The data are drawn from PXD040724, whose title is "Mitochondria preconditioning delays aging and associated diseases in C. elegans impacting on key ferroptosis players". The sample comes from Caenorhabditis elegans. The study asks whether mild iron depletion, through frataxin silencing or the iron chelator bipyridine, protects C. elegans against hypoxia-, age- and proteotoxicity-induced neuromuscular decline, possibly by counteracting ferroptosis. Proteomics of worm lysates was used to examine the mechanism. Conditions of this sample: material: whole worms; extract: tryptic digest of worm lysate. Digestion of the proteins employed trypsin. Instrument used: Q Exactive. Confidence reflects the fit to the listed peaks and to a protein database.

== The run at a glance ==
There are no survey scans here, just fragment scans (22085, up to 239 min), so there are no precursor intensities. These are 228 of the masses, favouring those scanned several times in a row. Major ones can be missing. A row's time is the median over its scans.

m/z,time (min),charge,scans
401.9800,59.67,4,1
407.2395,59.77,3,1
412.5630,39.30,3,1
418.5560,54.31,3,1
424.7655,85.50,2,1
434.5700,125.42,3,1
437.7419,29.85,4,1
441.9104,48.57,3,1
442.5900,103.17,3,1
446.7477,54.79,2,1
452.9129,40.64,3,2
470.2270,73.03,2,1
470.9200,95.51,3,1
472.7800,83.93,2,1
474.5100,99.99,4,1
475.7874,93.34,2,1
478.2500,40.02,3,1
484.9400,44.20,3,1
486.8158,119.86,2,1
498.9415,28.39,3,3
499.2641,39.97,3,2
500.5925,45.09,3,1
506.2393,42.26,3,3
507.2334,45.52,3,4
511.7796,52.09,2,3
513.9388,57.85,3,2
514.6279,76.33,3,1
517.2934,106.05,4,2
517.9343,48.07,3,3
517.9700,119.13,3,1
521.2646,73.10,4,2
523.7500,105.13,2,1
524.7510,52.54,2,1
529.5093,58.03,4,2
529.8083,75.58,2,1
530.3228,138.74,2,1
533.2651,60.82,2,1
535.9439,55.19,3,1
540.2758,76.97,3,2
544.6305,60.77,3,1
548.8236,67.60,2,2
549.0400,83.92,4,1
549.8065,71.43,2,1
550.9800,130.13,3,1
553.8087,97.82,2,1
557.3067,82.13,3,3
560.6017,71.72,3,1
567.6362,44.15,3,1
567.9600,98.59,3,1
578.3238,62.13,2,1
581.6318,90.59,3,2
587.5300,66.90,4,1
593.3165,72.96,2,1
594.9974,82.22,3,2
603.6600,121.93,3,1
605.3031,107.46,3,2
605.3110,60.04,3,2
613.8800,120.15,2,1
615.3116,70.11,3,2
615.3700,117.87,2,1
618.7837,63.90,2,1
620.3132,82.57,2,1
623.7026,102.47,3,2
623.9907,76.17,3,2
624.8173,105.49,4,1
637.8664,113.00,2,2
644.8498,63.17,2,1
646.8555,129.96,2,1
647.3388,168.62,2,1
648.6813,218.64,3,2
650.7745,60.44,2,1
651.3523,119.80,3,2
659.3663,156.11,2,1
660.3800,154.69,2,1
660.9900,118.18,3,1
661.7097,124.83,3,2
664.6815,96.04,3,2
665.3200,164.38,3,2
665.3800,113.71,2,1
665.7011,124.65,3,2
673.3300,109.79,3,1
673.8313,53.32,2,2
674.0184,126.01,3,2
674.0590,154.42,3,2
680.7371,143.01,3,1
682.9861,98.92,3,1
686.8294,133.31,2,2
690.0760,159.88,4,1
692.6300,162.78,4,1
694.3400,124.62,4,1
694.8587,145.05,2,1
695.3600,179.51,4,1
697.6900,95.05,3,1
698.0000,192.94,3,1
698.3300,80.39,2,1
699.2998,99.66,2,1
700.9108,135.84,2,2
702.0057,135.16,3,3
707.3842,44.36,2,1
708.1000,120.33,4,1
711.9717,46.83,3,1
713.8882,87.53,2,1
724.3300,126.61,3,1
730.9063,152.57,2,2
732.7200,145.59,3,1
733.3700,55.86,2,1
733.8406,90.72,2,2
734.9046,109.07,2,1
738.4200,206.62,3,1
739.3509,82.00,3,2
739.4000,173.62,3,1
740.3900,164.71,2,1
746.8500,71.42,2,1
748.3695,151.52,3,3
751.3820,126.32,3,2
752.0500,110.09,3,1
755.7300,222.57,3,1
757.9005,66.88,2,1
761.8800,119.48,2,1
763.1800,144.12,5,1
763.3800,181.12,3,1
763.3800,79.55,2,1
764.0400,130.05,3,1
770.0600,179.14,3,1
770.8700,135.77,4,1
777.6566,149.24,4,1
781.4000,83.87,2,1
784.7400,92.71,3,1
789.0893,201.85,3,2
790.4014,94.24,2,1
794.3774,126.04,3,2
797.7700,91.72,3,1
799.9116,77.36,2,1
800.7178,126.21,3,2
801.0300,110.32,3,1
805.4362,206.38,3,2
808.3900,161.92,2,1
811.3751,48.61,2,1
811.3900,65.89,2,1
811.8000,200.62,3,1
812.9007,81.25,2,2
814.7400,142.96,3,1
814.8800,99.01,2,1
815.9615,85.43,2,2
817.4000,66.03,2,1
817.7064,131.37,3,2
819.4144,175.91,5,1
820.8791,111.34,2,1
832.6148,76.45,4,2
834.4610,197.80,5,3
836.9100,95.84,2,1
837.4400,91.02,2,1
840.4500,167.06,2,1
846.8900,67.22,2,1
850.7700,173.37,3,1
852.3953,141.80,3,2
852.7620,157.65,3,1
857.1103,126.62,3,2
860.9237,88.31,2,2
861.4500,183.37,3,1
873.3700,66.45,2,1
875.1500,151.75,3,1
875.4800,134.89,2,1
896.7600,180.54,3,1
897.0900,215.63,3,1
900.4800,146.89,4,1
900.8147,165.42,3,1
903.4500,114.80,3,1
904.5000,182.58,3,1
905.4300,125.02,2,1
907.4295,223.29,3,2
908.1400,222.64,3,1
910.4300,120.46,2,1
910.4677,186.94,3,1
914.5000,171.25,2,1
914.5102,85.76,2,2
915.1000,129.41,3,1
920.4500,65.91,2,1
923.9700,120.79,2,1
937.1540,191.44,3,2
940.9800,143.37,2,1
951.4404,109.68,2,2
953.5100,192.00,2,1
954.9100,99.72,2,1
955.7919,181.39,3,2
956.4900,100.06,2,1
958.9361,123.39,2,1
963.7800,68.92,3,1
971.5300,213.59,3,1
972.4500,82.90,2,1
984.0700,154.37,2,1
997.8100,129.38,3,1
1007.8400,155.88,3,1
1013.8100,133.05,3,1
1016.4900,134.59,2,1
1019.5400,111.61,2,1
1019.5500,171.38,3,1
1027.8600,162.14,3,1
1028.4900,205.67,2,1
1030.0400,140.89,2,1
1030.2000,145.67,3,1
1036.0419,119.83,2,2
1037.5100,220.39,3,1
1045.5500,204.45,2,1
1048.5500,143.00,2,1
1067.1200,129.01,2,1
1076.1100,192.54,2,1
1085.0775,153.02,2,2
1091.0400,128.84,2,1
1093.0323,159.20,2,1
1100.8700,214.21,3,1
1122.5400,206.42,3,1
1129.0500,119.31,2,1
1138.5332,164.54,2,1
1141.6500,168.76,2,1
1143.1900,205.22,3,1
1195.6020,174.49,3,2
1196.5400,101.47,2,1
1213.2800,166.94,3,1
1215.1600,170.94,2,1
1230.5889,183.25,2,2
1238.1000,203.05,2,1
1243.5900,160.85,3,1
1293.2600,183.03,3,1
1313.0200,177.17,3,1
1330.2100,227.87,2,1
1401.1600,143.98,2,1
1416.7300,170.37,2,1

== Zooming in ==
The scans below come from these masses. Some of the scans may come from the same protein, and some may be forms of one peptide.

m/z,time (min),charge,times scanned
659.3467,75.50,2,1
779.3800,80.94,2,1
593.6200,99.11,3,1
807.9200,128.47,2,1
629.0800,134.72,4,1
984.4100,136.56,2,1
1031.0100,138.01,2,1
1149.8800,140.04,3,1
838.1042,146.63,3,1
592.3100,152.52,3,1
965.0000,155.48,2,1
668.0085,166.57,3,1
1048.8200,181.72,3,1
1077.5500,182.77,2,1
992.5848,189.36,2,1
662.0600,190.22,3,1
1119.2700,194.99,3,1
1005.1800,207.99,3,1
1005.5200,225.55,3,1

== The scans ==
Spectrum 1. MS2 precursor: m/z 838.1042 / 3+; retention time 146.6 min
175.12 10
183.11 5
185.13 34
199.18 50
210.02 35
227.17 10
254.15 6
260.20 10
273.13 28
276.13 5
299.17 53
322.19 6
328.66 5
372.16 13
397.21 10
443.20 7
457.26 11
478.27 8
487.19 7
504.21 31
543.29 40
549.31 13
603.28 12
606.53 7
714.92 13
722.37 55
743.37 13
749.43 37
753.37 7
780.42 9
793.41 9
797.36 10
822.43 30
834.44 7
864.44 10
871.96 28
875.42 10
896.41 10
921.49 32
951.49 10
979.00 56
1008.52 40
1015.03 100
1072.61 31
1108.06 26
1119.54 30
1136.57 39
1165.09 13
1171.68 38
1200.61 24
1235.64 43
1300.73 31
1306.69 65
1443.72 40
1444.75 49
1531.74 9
Marked peaks: 175.12 [y1]; 322.19 [y2]; 478.27 [y4]; 549.31 [y5]; 749.43 [y7]; 951.49 [y9]; 1008.52 [y10]; 1136.57 [y11]; 1235.64 [y12]; 1306.69 [y13]; 1443.72 [y14]; 722.37 [y14^2]; 822.43 [y16^2]; 871.96 [y17^2]; 921.49 [y18^2]; 979.00 [y19^2]; 185.13 [b2]; 299.17 [b3]; 1119.54 [y11-NH3]; 372.16 [ANW internal]; 443.20 [ANWA internal]; 487.19 [NWAD internal]
Best hit: IANWADVVTVHAVQGSDSIAGVFR
Match confidence: 99%
Probably co-isolated: DMKEVTEEGLALVLK/2 at m/z 837.96, with 260.20 [y2]; 504.21 [b4]; 603.28 [b5]; 1171.68 [y11]; 1300.73 [y12]

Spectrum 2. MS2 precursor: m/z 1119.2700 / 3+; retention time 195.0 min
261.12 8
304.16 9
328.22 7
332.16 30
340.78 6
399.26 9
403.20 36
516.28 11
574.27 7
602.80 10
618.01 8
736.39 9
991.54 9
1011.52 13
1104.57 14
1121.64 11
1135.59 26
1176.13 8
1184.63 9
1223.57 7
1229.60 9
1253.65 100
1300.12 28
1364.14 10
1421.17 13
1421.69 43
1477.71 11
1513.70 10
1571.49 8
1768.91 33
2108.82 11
Marked peaks: 736.39 [y7]; 1253.65 [y12]; 1768.91 [y17]; 332.16 [PYA internal]; 403.20 [PYAA internal]; 516.28 [PYAAL internal]
Best hit: QVEISEVQYAGVLGIPYAALPYASVAAGNYLK picked at isotope +1
Match confidence: 60%

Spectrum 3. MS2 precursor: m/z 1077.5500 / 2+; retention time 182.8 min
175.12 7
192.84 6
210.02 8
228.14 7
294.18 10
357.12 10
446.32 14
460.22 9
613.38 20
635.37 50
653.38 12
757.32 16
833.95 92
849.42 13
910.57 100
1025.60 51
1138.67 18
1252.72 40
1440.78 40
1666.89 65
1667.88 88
Marked peaks: 175.12 [y1]; 910.57 [y8]; 1025.60 [y9]; 1138.67 [y10]; 1252.72 [y11]; 1440.78 [y13]; 1666.89 [y15]; 833.95 [y15^2]; 357.12 [b4-H2O]; 228.14 [NL internal]; 1667.88 [y15+i]
Best hit: EMGGLPEGMNLDPELLAVLR
Match confidence: 90%

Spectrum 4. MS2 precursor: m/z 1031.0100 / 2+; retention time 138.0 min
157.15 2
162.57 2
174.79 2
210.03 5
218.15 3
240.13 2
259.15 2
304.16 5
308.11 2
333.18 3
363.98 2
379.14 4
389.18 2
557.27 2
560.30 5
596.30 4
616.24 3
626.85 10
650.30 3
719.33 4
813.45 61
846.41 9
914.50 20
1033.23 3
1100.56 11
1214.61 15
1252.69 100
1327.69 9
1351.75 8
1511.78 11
Marked peaks: 218.15 [y2]; 333.18 [y3]; 560.30 [y5]; 813.45 [y8]; 914.50 [y9]; 1100.56 [y10]; 1214.61 [y11]; 1327.69 [y12]; 846.41 [b8]; 240.13 [b3-H2O]; 596.30 [PGVNLD internal]
Best hit: VSAC[+57.0215]SDLLNWTPGVNLDAK picked at isotope +1
Match confidence: 90%

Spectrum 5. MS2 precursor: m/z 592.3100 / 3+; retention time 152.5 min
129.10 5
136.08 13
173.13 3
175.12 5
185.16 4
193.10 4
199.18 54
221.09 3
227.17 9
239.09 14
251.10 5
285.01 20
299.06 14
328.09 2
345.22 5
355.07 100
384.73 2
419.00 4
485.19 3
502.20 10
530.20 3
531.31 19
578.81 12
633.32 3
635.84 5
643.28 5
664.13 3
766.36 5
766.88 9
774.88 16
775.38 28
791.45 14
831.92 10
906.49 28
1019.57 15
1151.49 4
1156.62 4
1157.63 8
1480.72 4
Marked peaks: 175.12 [y1]; 345.22 [y3]; 531.31 [y4]; 791.45 [y6]; 906.49 [y7]; 1019.57 [y8]; 1156.62 [y9]; 578.81 [y9^2]; 635.84 [y10^2]; 774.88 [y12^2]; 227.17 [b2]; 766.36 [y12-NH3^2]; 199.18 [a2]; 530.20 [DYNH internal]; 136.08 [immonium Y]; 775.38 [y12^2+i]
Best hit: LIDYNHLDFIWGLR
Match confidence: 90%

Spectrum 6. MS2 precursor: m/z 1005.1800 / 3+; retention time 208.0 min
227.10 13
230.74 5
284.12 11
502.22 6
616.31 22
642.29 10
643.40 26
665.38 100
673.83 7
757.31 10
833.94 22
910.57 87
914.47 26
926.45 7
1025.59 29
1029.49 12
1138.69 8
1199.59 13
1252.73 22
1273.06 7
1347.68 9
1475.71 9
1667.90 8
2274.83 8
Compared with scan 3, this peptide measures about 859.43 Da heavier. Shared peaks include scan 3's y8, y9, y10, y11 and y15^2.
Marked peaks: 910.57 [y8]; 1025.59 [y9]; 1138.69 [y10]; 1252.73 [y11]; 833.94 [y15^2]; 1347.68 [b12]; 284.12 [PEG internal]; 642.29 [PEGMNL internal]
Best hit: QFDDLLKEMGGLPEGMNLDPELLAVLR
Match confidence: 60%

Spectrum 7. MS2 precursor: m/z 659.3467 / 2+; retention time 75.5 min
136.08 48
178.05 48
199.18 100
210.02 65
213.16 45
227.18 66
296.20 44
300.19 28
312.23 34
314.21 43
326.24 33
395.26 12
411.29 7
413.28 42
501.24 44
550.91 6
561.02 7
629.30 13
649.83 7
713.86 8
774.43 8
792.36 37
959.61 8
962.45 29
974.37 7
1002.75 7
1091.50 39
Marked peaks: 501.24 [y4]; 629.30 [y5]; 792.36 [y6]; 962.45 [y8]; 1091.50 [y9]; 227.18 [b2]; 199.18 [a2]; 136.08 [immonium Y]
Best hit: LIEGLYQPNDR
Match confidence: 99%

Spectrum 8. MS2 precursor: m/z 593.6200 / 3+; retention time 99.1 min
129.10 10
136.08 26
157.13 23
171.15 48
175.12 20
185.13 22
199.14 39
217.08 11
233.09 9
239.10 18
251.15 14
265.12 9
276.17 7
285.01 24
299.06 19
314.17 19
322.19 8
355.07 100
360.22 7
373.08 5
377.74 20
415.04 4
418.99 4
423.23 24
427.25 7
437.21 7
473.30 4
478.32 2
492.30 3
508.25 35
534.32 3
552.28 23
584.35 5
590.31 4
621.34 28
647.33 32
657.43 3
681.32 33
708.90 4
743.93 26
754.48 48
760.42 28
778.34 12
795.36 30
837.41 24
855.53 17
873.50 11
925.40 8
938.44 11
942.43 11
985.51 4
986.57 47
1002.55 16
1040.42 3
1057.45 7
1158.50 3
Marked peaks: 175.12 [y1]; 276.17 [y2]; 423.23 [y3]; 552.28 [y4]; 681.32 [y5]; 795.36 [y6]; 942.43 [y7]; 1057.45 [y8]; 1158.50 [y9]; 251.15 [b2]; 322.19 [b3]; 437.21 [b4]; 508.25 [b5]; 621.34 [b6]; 837.41 [b8]; 778.34 [y6-NH3]; 925.40 [y7-NH3]; 1040.42 [y8-NH3]
Best hit: LHADAITDFNEEFTR
Match confidence: 99%
Probably co-isolated: VVMTPALLAAAK/2 at m/z 592.86, with 199.14 [b2]; 360.22 [y4]; 657.43 [y7]; 754.48 [y8]; 855.53 [y9]; 986.57 [y10]

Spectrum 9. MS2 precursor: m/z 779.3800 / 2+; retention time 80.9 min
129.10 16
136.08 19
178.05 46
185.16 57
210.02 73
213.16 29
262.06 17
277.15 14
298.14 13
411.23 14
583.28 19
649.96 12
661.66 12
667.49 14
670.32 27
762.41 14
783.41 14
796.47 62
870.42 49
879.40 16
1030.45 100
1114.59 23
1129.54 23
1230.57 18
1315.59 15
Marked peaks: 583.28 [y5]; 670.32 [y6]; 783.41 [y7]; 870.42 [y8]; 1030.45 [y9]; 1129.54 [y10]; 1230.57 [y11]; 213.16 [b2]; 411.23 [b4-H2O]; 185.16 [a2]; 136.08 [immonium Y]
Best hit: LVDTVC[+57.0215]SLSSSAYR
Match confidence: 99%

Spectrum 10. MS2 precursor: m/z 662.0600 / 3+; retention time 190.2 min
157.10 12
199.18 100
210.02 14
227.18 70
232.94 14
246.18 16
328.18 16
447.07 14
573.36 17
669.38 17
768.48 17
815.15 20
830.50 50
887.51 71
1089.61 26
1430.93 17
Marked peaks: 246.18 [y2]; 573.36 [y5]; 830.50 [y8]; 887.51 [y9]; 1089.61 [y11]; 227.18 [b2]; 199.18 [a2]; 328.18 [LDV internal]
Best hit: LILIEDVVTTGGSILDVVK
Match confidence: 90%

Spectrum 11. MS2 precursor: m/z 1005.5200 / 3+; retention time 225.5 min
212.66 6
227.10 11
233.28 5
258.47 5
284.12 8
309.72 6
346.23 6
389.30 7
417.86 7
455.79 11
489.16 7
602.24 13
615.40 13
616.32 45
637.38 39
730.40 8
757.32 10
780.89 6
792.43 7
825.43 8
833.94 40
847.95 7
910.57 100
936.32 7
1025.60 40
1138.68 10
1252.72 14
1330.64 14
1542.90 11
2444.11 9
Marked peaks: 910.57 [y8]; 455.79 [y8^2]; 1025.60 [y9]; 1138.68 [y10]; 1252.72 [y11]; 833.94 [y15^2]; 825.43 [y15-NH3^2]; 489.16 [b4-NH3]; 602.24 [b5-NH3]; 1330.64 [b12-NH3]; 227.10 [PE internal]; 284.12 [PEG internal]
Best hit: QFDDLLKEMGGLPEGMNLDPELLAVLR picked at isotope +1
Match confidence: 50%
Could also be: Q[+0.9840]FDDLLKEMGGLPEGMNLDPELLAVLR, 5%
A deamidated peptide is hard to tell from a heavier isotope of the unmodified one.

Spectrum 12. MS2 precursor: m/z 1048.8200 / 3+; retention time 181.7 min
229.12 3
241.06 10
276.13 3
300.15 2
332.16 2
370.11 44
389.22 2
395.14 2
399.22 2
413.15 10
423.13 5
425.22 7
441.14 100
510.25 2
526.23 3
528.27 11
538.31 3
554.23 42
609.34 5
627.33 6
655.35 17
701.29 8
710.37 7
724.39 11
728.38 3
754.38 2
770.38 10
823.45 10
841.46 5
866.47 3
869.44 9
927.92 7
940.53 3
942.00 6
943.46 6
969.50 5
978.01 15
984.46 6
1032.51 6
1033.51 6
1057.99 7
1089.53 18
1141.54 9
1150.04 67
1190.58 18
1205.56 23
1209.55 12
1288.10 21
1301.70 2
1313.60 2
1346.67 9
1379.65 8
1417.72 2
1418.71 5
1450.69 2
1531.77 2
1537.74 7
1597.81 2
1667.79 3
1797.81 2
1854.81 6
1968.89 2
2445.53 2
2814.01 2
Marked peaks: 943.46 [y8]; 1209.55 [y10]; 1379.65 [y12]; 1450.69 [y13]; 1537.74 [y14]; 1797.81 [y16]; 1854.81 [y17]; 927.92 [y17^2]; 984.46 [y18^2]; 1057.99 [y19^2]; 1150.04 [y21^2]; 1141.54 [y21-NH3^2]; 1205.56 [y22-NH3^2]; 332.16 [PSF internal]; 389.22 [LFQ internal]
Best hit: C[+57.0215]PEALFQPSFLGMESAGIHETSYNSIMK
Match confidence: 90%

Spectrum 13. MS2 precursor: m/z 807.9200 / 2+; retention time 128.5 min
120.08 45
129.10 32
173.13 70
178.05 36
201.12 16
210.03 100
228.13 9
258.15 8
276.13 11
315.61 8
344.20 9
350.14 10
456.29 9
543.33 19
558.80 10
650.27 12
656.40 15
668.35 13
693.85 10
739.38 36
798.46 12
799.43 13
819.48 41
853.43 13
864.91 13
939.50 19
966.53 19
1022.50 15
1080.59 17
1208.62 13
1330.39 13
Marked peaks: 456.29 [y4]; 543.33 [y5]; 656.40 [y6]; 819.48 [y7]; 966.53 [y8]; 1080.59 [y9]; 1208.62 [y10]; 120.08 [immonium F]
Best hit: TSAFQNFYLSAPLR
Match confidence: 99%

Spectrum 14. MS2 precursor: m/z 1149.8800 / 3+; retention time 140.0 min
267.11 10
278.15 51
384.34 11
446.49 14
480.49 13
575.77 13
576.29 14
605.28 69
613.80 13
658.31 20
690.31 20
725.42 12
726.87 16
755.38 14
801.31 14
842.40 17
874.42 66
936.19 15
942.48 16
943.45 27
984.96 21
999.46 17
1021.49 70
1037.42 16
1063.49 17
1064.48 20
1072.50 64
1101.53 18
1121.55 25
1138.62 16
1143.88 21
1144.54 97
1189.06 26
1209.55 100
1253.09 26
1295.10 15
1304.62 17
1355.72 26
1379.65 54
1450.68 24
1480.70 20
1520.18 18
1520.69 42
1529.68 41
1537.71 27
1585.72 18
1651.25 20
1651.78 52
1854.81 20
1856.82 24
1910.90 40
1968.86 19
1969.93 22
Compared with scan 12, this peptide measures about 303.18 Da heavier. Shared peaks include that scan's y8, y10, y12, y13, y14 and y17.
Marked peaks: 278.15 [y2]; 755.38 [y6]; 842.40 [y7]; 943.45 [y8]; 1072.50 [y9]; 1209.55 [y10]; 605.28 [y10^2]; 1379.65 [y12]; 1450.68 [y13]; 1537.71 [y14]; 1854.81 [y17]; 1101.53 [y20^2]; 690.31 [b5]; 874.42 [b7]; 1021.49 [b8]; 1480.70 [b12]; 1910.90 [b16]; 999.46 [b17^2]; 1063.49 [b19^2]; 1253.09 [b22^2]; 1585.72 [b28^2]; 1651.25 [b29^2]; 1304.62 [y11-H2O]; 1520.69 [y14-NH3]; 658.31 [b11-H2O^2]; 1295.10 [b23-NH3^2]; 1520.18 [b27-H2O^2]; 1143.88 [precursor-H2O^3]; 267.11 [HE internal]
Best hit: FRC[+57.0215]PEALFQPSFLGMESAGIHETSYNSIMK
Match confidence: 99%

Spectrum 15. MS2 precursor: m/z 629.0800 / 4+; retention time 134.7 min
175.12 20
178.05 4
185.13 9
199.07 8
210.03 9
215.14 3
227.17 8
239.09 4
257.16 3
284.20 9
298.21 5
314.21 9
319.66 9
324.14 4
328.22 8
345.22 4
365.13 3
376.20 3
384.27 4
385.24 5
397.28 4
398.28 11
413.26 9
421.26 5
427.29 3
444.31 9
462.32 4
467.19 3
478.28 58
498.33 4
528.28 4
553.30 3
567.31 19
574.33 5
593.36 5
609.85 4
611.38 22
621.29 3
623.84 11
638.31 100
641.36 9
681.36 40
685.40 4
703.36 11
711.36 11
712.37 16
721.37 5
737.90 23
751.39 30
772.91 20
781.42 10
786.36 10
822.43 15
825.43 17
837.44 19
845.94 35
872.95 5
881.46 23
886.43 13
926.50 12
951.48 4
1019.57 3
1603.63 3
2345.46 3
Marked peaks: 175.12 [y1]; 421.26 [y3]; 478.28 [y4]; 951.48 [y9]; 822.43 [y16^2]; 185.13 [b2]; 781.42 [b15^2]
Best hit: IANWADVVTVHAVQGSDSIAGVFR picked at isotope +1
Match confidence: 75%

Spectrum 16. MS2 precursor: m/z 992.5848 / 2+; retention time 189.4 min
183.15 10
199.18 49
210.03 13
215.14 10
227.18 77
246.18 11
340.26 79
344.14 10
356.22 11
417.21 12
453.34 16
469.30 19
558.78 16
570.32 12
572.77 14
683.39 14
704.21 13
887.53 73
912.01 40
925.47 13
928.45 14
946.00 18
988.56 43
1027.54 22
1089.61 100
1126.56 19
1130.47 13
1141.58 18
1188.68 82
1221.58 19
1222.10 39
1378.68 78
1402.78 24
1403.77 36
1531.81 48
Same neutral mass as scan 10, in a different charge state. The peaks in common include scan 10's b2, y2, y9 and y11.
Marked peaks: 246.18 [y2]; 887.53 [y9]; 988.56 [y10]; 1089.61 [y11]; 1188.68 [y12]; 1402.78 [y14]; 1531.81 [y15]; 227.18 [b2]; 340.26 [b3]; 453.34 [b4]; 199.18 [a2]; 344.14 [EDV internal]; 356.22 [LIE internal]; 469.30 [ILIE internal]; 1403.77 [y14+i]
Best hit: LILIEDVVTTGGSILDVVK
Match confidence: 99%

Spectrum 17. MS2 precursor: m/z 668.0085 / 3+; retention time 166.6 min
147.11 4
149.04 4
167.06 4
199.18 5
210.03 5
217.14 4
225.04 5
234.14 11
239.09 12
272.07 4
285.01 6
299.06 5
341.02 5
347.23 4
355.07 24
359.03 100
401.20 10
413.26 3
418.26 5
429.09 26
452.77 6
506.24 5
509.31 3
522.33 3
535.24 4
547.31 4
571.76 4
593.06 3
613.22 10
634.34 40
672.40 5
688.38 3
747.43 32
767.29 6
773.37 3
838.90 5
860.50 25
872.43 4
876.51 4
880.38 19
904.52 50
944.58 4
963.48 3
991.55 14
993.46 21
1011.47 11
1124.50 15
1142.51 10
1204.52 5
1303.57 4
Marked peaks: 147.11 [y1]; 234.14 [y2]; 347.23 [y3]; 418.26 [y4]; 547.31 [y5]; 634.34 [y6]; 747.43 [y7]; 860.50 [y8]; 991.55 [y9]; 1011.47 [b9]; 506.24 [b9^2]; 1142.51 [b10]; 571.76 [b10^2]; 272.07 [b2-H2O]; 613.22 [b5-H2O]; 767.29 [b7-H2O]; 880.38 [b8-H2O]; 993.46 [b9-H2O]; 1124.50 [b10-H2O]; 401.20 [ISEA internal]
Best hit: EC[+57.0215]FGHPGLLMLISEAISK
Match confidence: 99%

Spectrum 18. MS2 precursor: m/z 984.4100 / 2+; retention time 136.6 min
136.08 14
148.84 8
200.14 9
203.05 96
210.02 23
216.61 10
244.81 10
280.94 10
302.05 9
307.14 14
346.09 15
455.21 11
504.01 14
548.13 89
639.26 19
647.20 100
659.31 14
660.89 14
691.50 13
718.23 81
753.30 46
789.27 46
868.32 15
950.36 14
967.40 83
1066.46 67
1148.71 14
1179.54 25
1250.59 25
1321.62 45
Marked peaks: 307.14 [y2]; 639.26 [y6]; 753.30 [y7]; 868.32 [y8]; 967.40 [y9]; 1066.46 [y10]; 1179.54 [y11]; 1250.59 [y12]; 1321.62 [y13]; 203.05 [b1]; 548.13 [b4]; 647.20 [b5]; 718.23 [b6]; 789.27 [b7]; 950.36 [y9-NH3]; 346.09 [DDD internal]
Best hit: [+42.0106]-C[+57.0215]DDDVAALVVDNGSGMC[+57.0215]K
Match confidence: 99%

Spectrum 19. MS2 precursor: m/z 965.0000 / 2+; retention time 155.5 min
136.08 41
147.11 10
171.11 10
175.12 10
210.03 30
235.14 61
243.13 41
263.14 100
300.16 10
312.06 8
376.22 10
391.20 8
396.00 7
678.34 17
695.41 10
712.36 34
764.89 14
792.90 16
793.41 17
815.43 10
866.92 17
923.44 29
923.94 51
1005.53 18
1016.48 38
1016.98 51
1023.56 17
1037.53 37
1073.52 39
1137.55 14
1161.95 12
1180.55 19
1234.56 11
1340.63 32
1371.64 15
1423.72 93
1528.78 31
Marked peaks: 147.11 [y1]; 1005.53 [y8]; 1423.72 [y12]; 712.36 [y12^2]; 263.14 [b2]; 376.22 [b3]; 923.44 [b8]; 235.14 [a2]; 171.11 [LG internal]; 243.13 [LE internal]; 300.16 [LGE internal]; 136.08 [immonium Y]
Best hit: YVLEPTGYWYLGELPK picked at isotope +1
Match confidence: 40%

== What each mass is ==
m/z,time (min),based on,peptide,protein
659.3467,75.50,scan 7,LIEGLYQPNDR,umps-1
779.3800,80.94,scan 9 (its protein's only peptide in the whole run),LVDTVC[+57.0215]SLSSSAYR,ddb-1 (rests on one peptide)
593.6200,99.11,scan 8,LHADAITDFNEEFTR,umps-1
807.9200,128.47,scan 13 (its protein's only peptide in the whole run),TSAFQNFYLSAPLR,inpp-4b (rests on one peptide)
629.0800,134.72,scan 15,IANWADVVTVHAVQGSDSIAGVFR picked at isotope +1 (uncertain),"umps-1, if the peptide is right"
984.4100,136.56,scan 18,[+42.0106]-C[+57.0215]DDDVAALVVDNGSGMC[+57.0215]K,act-2
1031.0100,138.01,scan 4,VSAC[+57.0215]SDLLNWTPGVNLDAK picked at isotope +1,umps-1
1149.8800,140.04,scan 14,FRC[+57.0215]PEALFQPSFLGMESAGIHETSYNSIMK,act-2 (or a close relative)
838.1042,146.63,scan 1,IANWADVVTVHAVQGSDSIAGVFR,umps-1
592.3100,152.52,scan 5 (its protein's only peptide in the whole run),LIDYNHLDFIWGLR,lipl-1 (rests on one peptide)
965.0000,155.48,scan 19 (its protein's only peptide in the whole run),YVLEPTGYWYLGELPK picked at isotope +1 (only a guess),"ddb-1, if the peptide is right (rests on one peptide)"
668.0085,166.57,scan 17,EC[+57.0215]FGHPGLLMLISEAISK,umps-1
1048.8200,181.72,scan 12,C[+57.0215]PEALFQPSFLGMESAGIHETSYNSIMK,act-2 (or a close relative)
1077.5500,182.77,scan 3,EMGGLPEGMNLDPELLAVLR,C50F4.6
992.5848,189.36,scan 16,LILIEDVVTTGGSILDVVK,umps-1
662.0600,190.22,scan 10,LILIEDVVTTGGSILDVVK,umps-1
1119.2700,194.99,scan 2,QVEISEVQYAGVLGIPYAALPYASVAAGNYLK picked at isotope +1 (uncertain),"umps-1, if the peptide is right"
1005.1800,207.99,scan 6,QFDDLLKEMGGLPEGMNLDPELLAVLR (uncertain),"C50F4.6, if the peptide is right"
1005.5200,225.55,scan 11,QFDDLLKEMGGLPEGMNLDPELLAVLR picked at isotope +1 (uncertain),"C50F4.6, if the peptide is right"

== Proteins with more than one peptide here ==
- Scans 1, 4, 7, 8, 10, 16 and 17: 6 peptides of Uridine 5'-monophosphate synthase (umps-1, G5EDZ2). These scans cover residues 48-65, 115-144, 294-308, 344-367 and 422-440 of its 497 residues. Scans 2 and 15 may belong here too.
- Scans 12, 14 and 18: 3 peptides of Actin-2 (act-2, P10984). These scans cover residues 2-19 and 256-285 of its 376 residues. 2 of the peptides could also come from a close relative.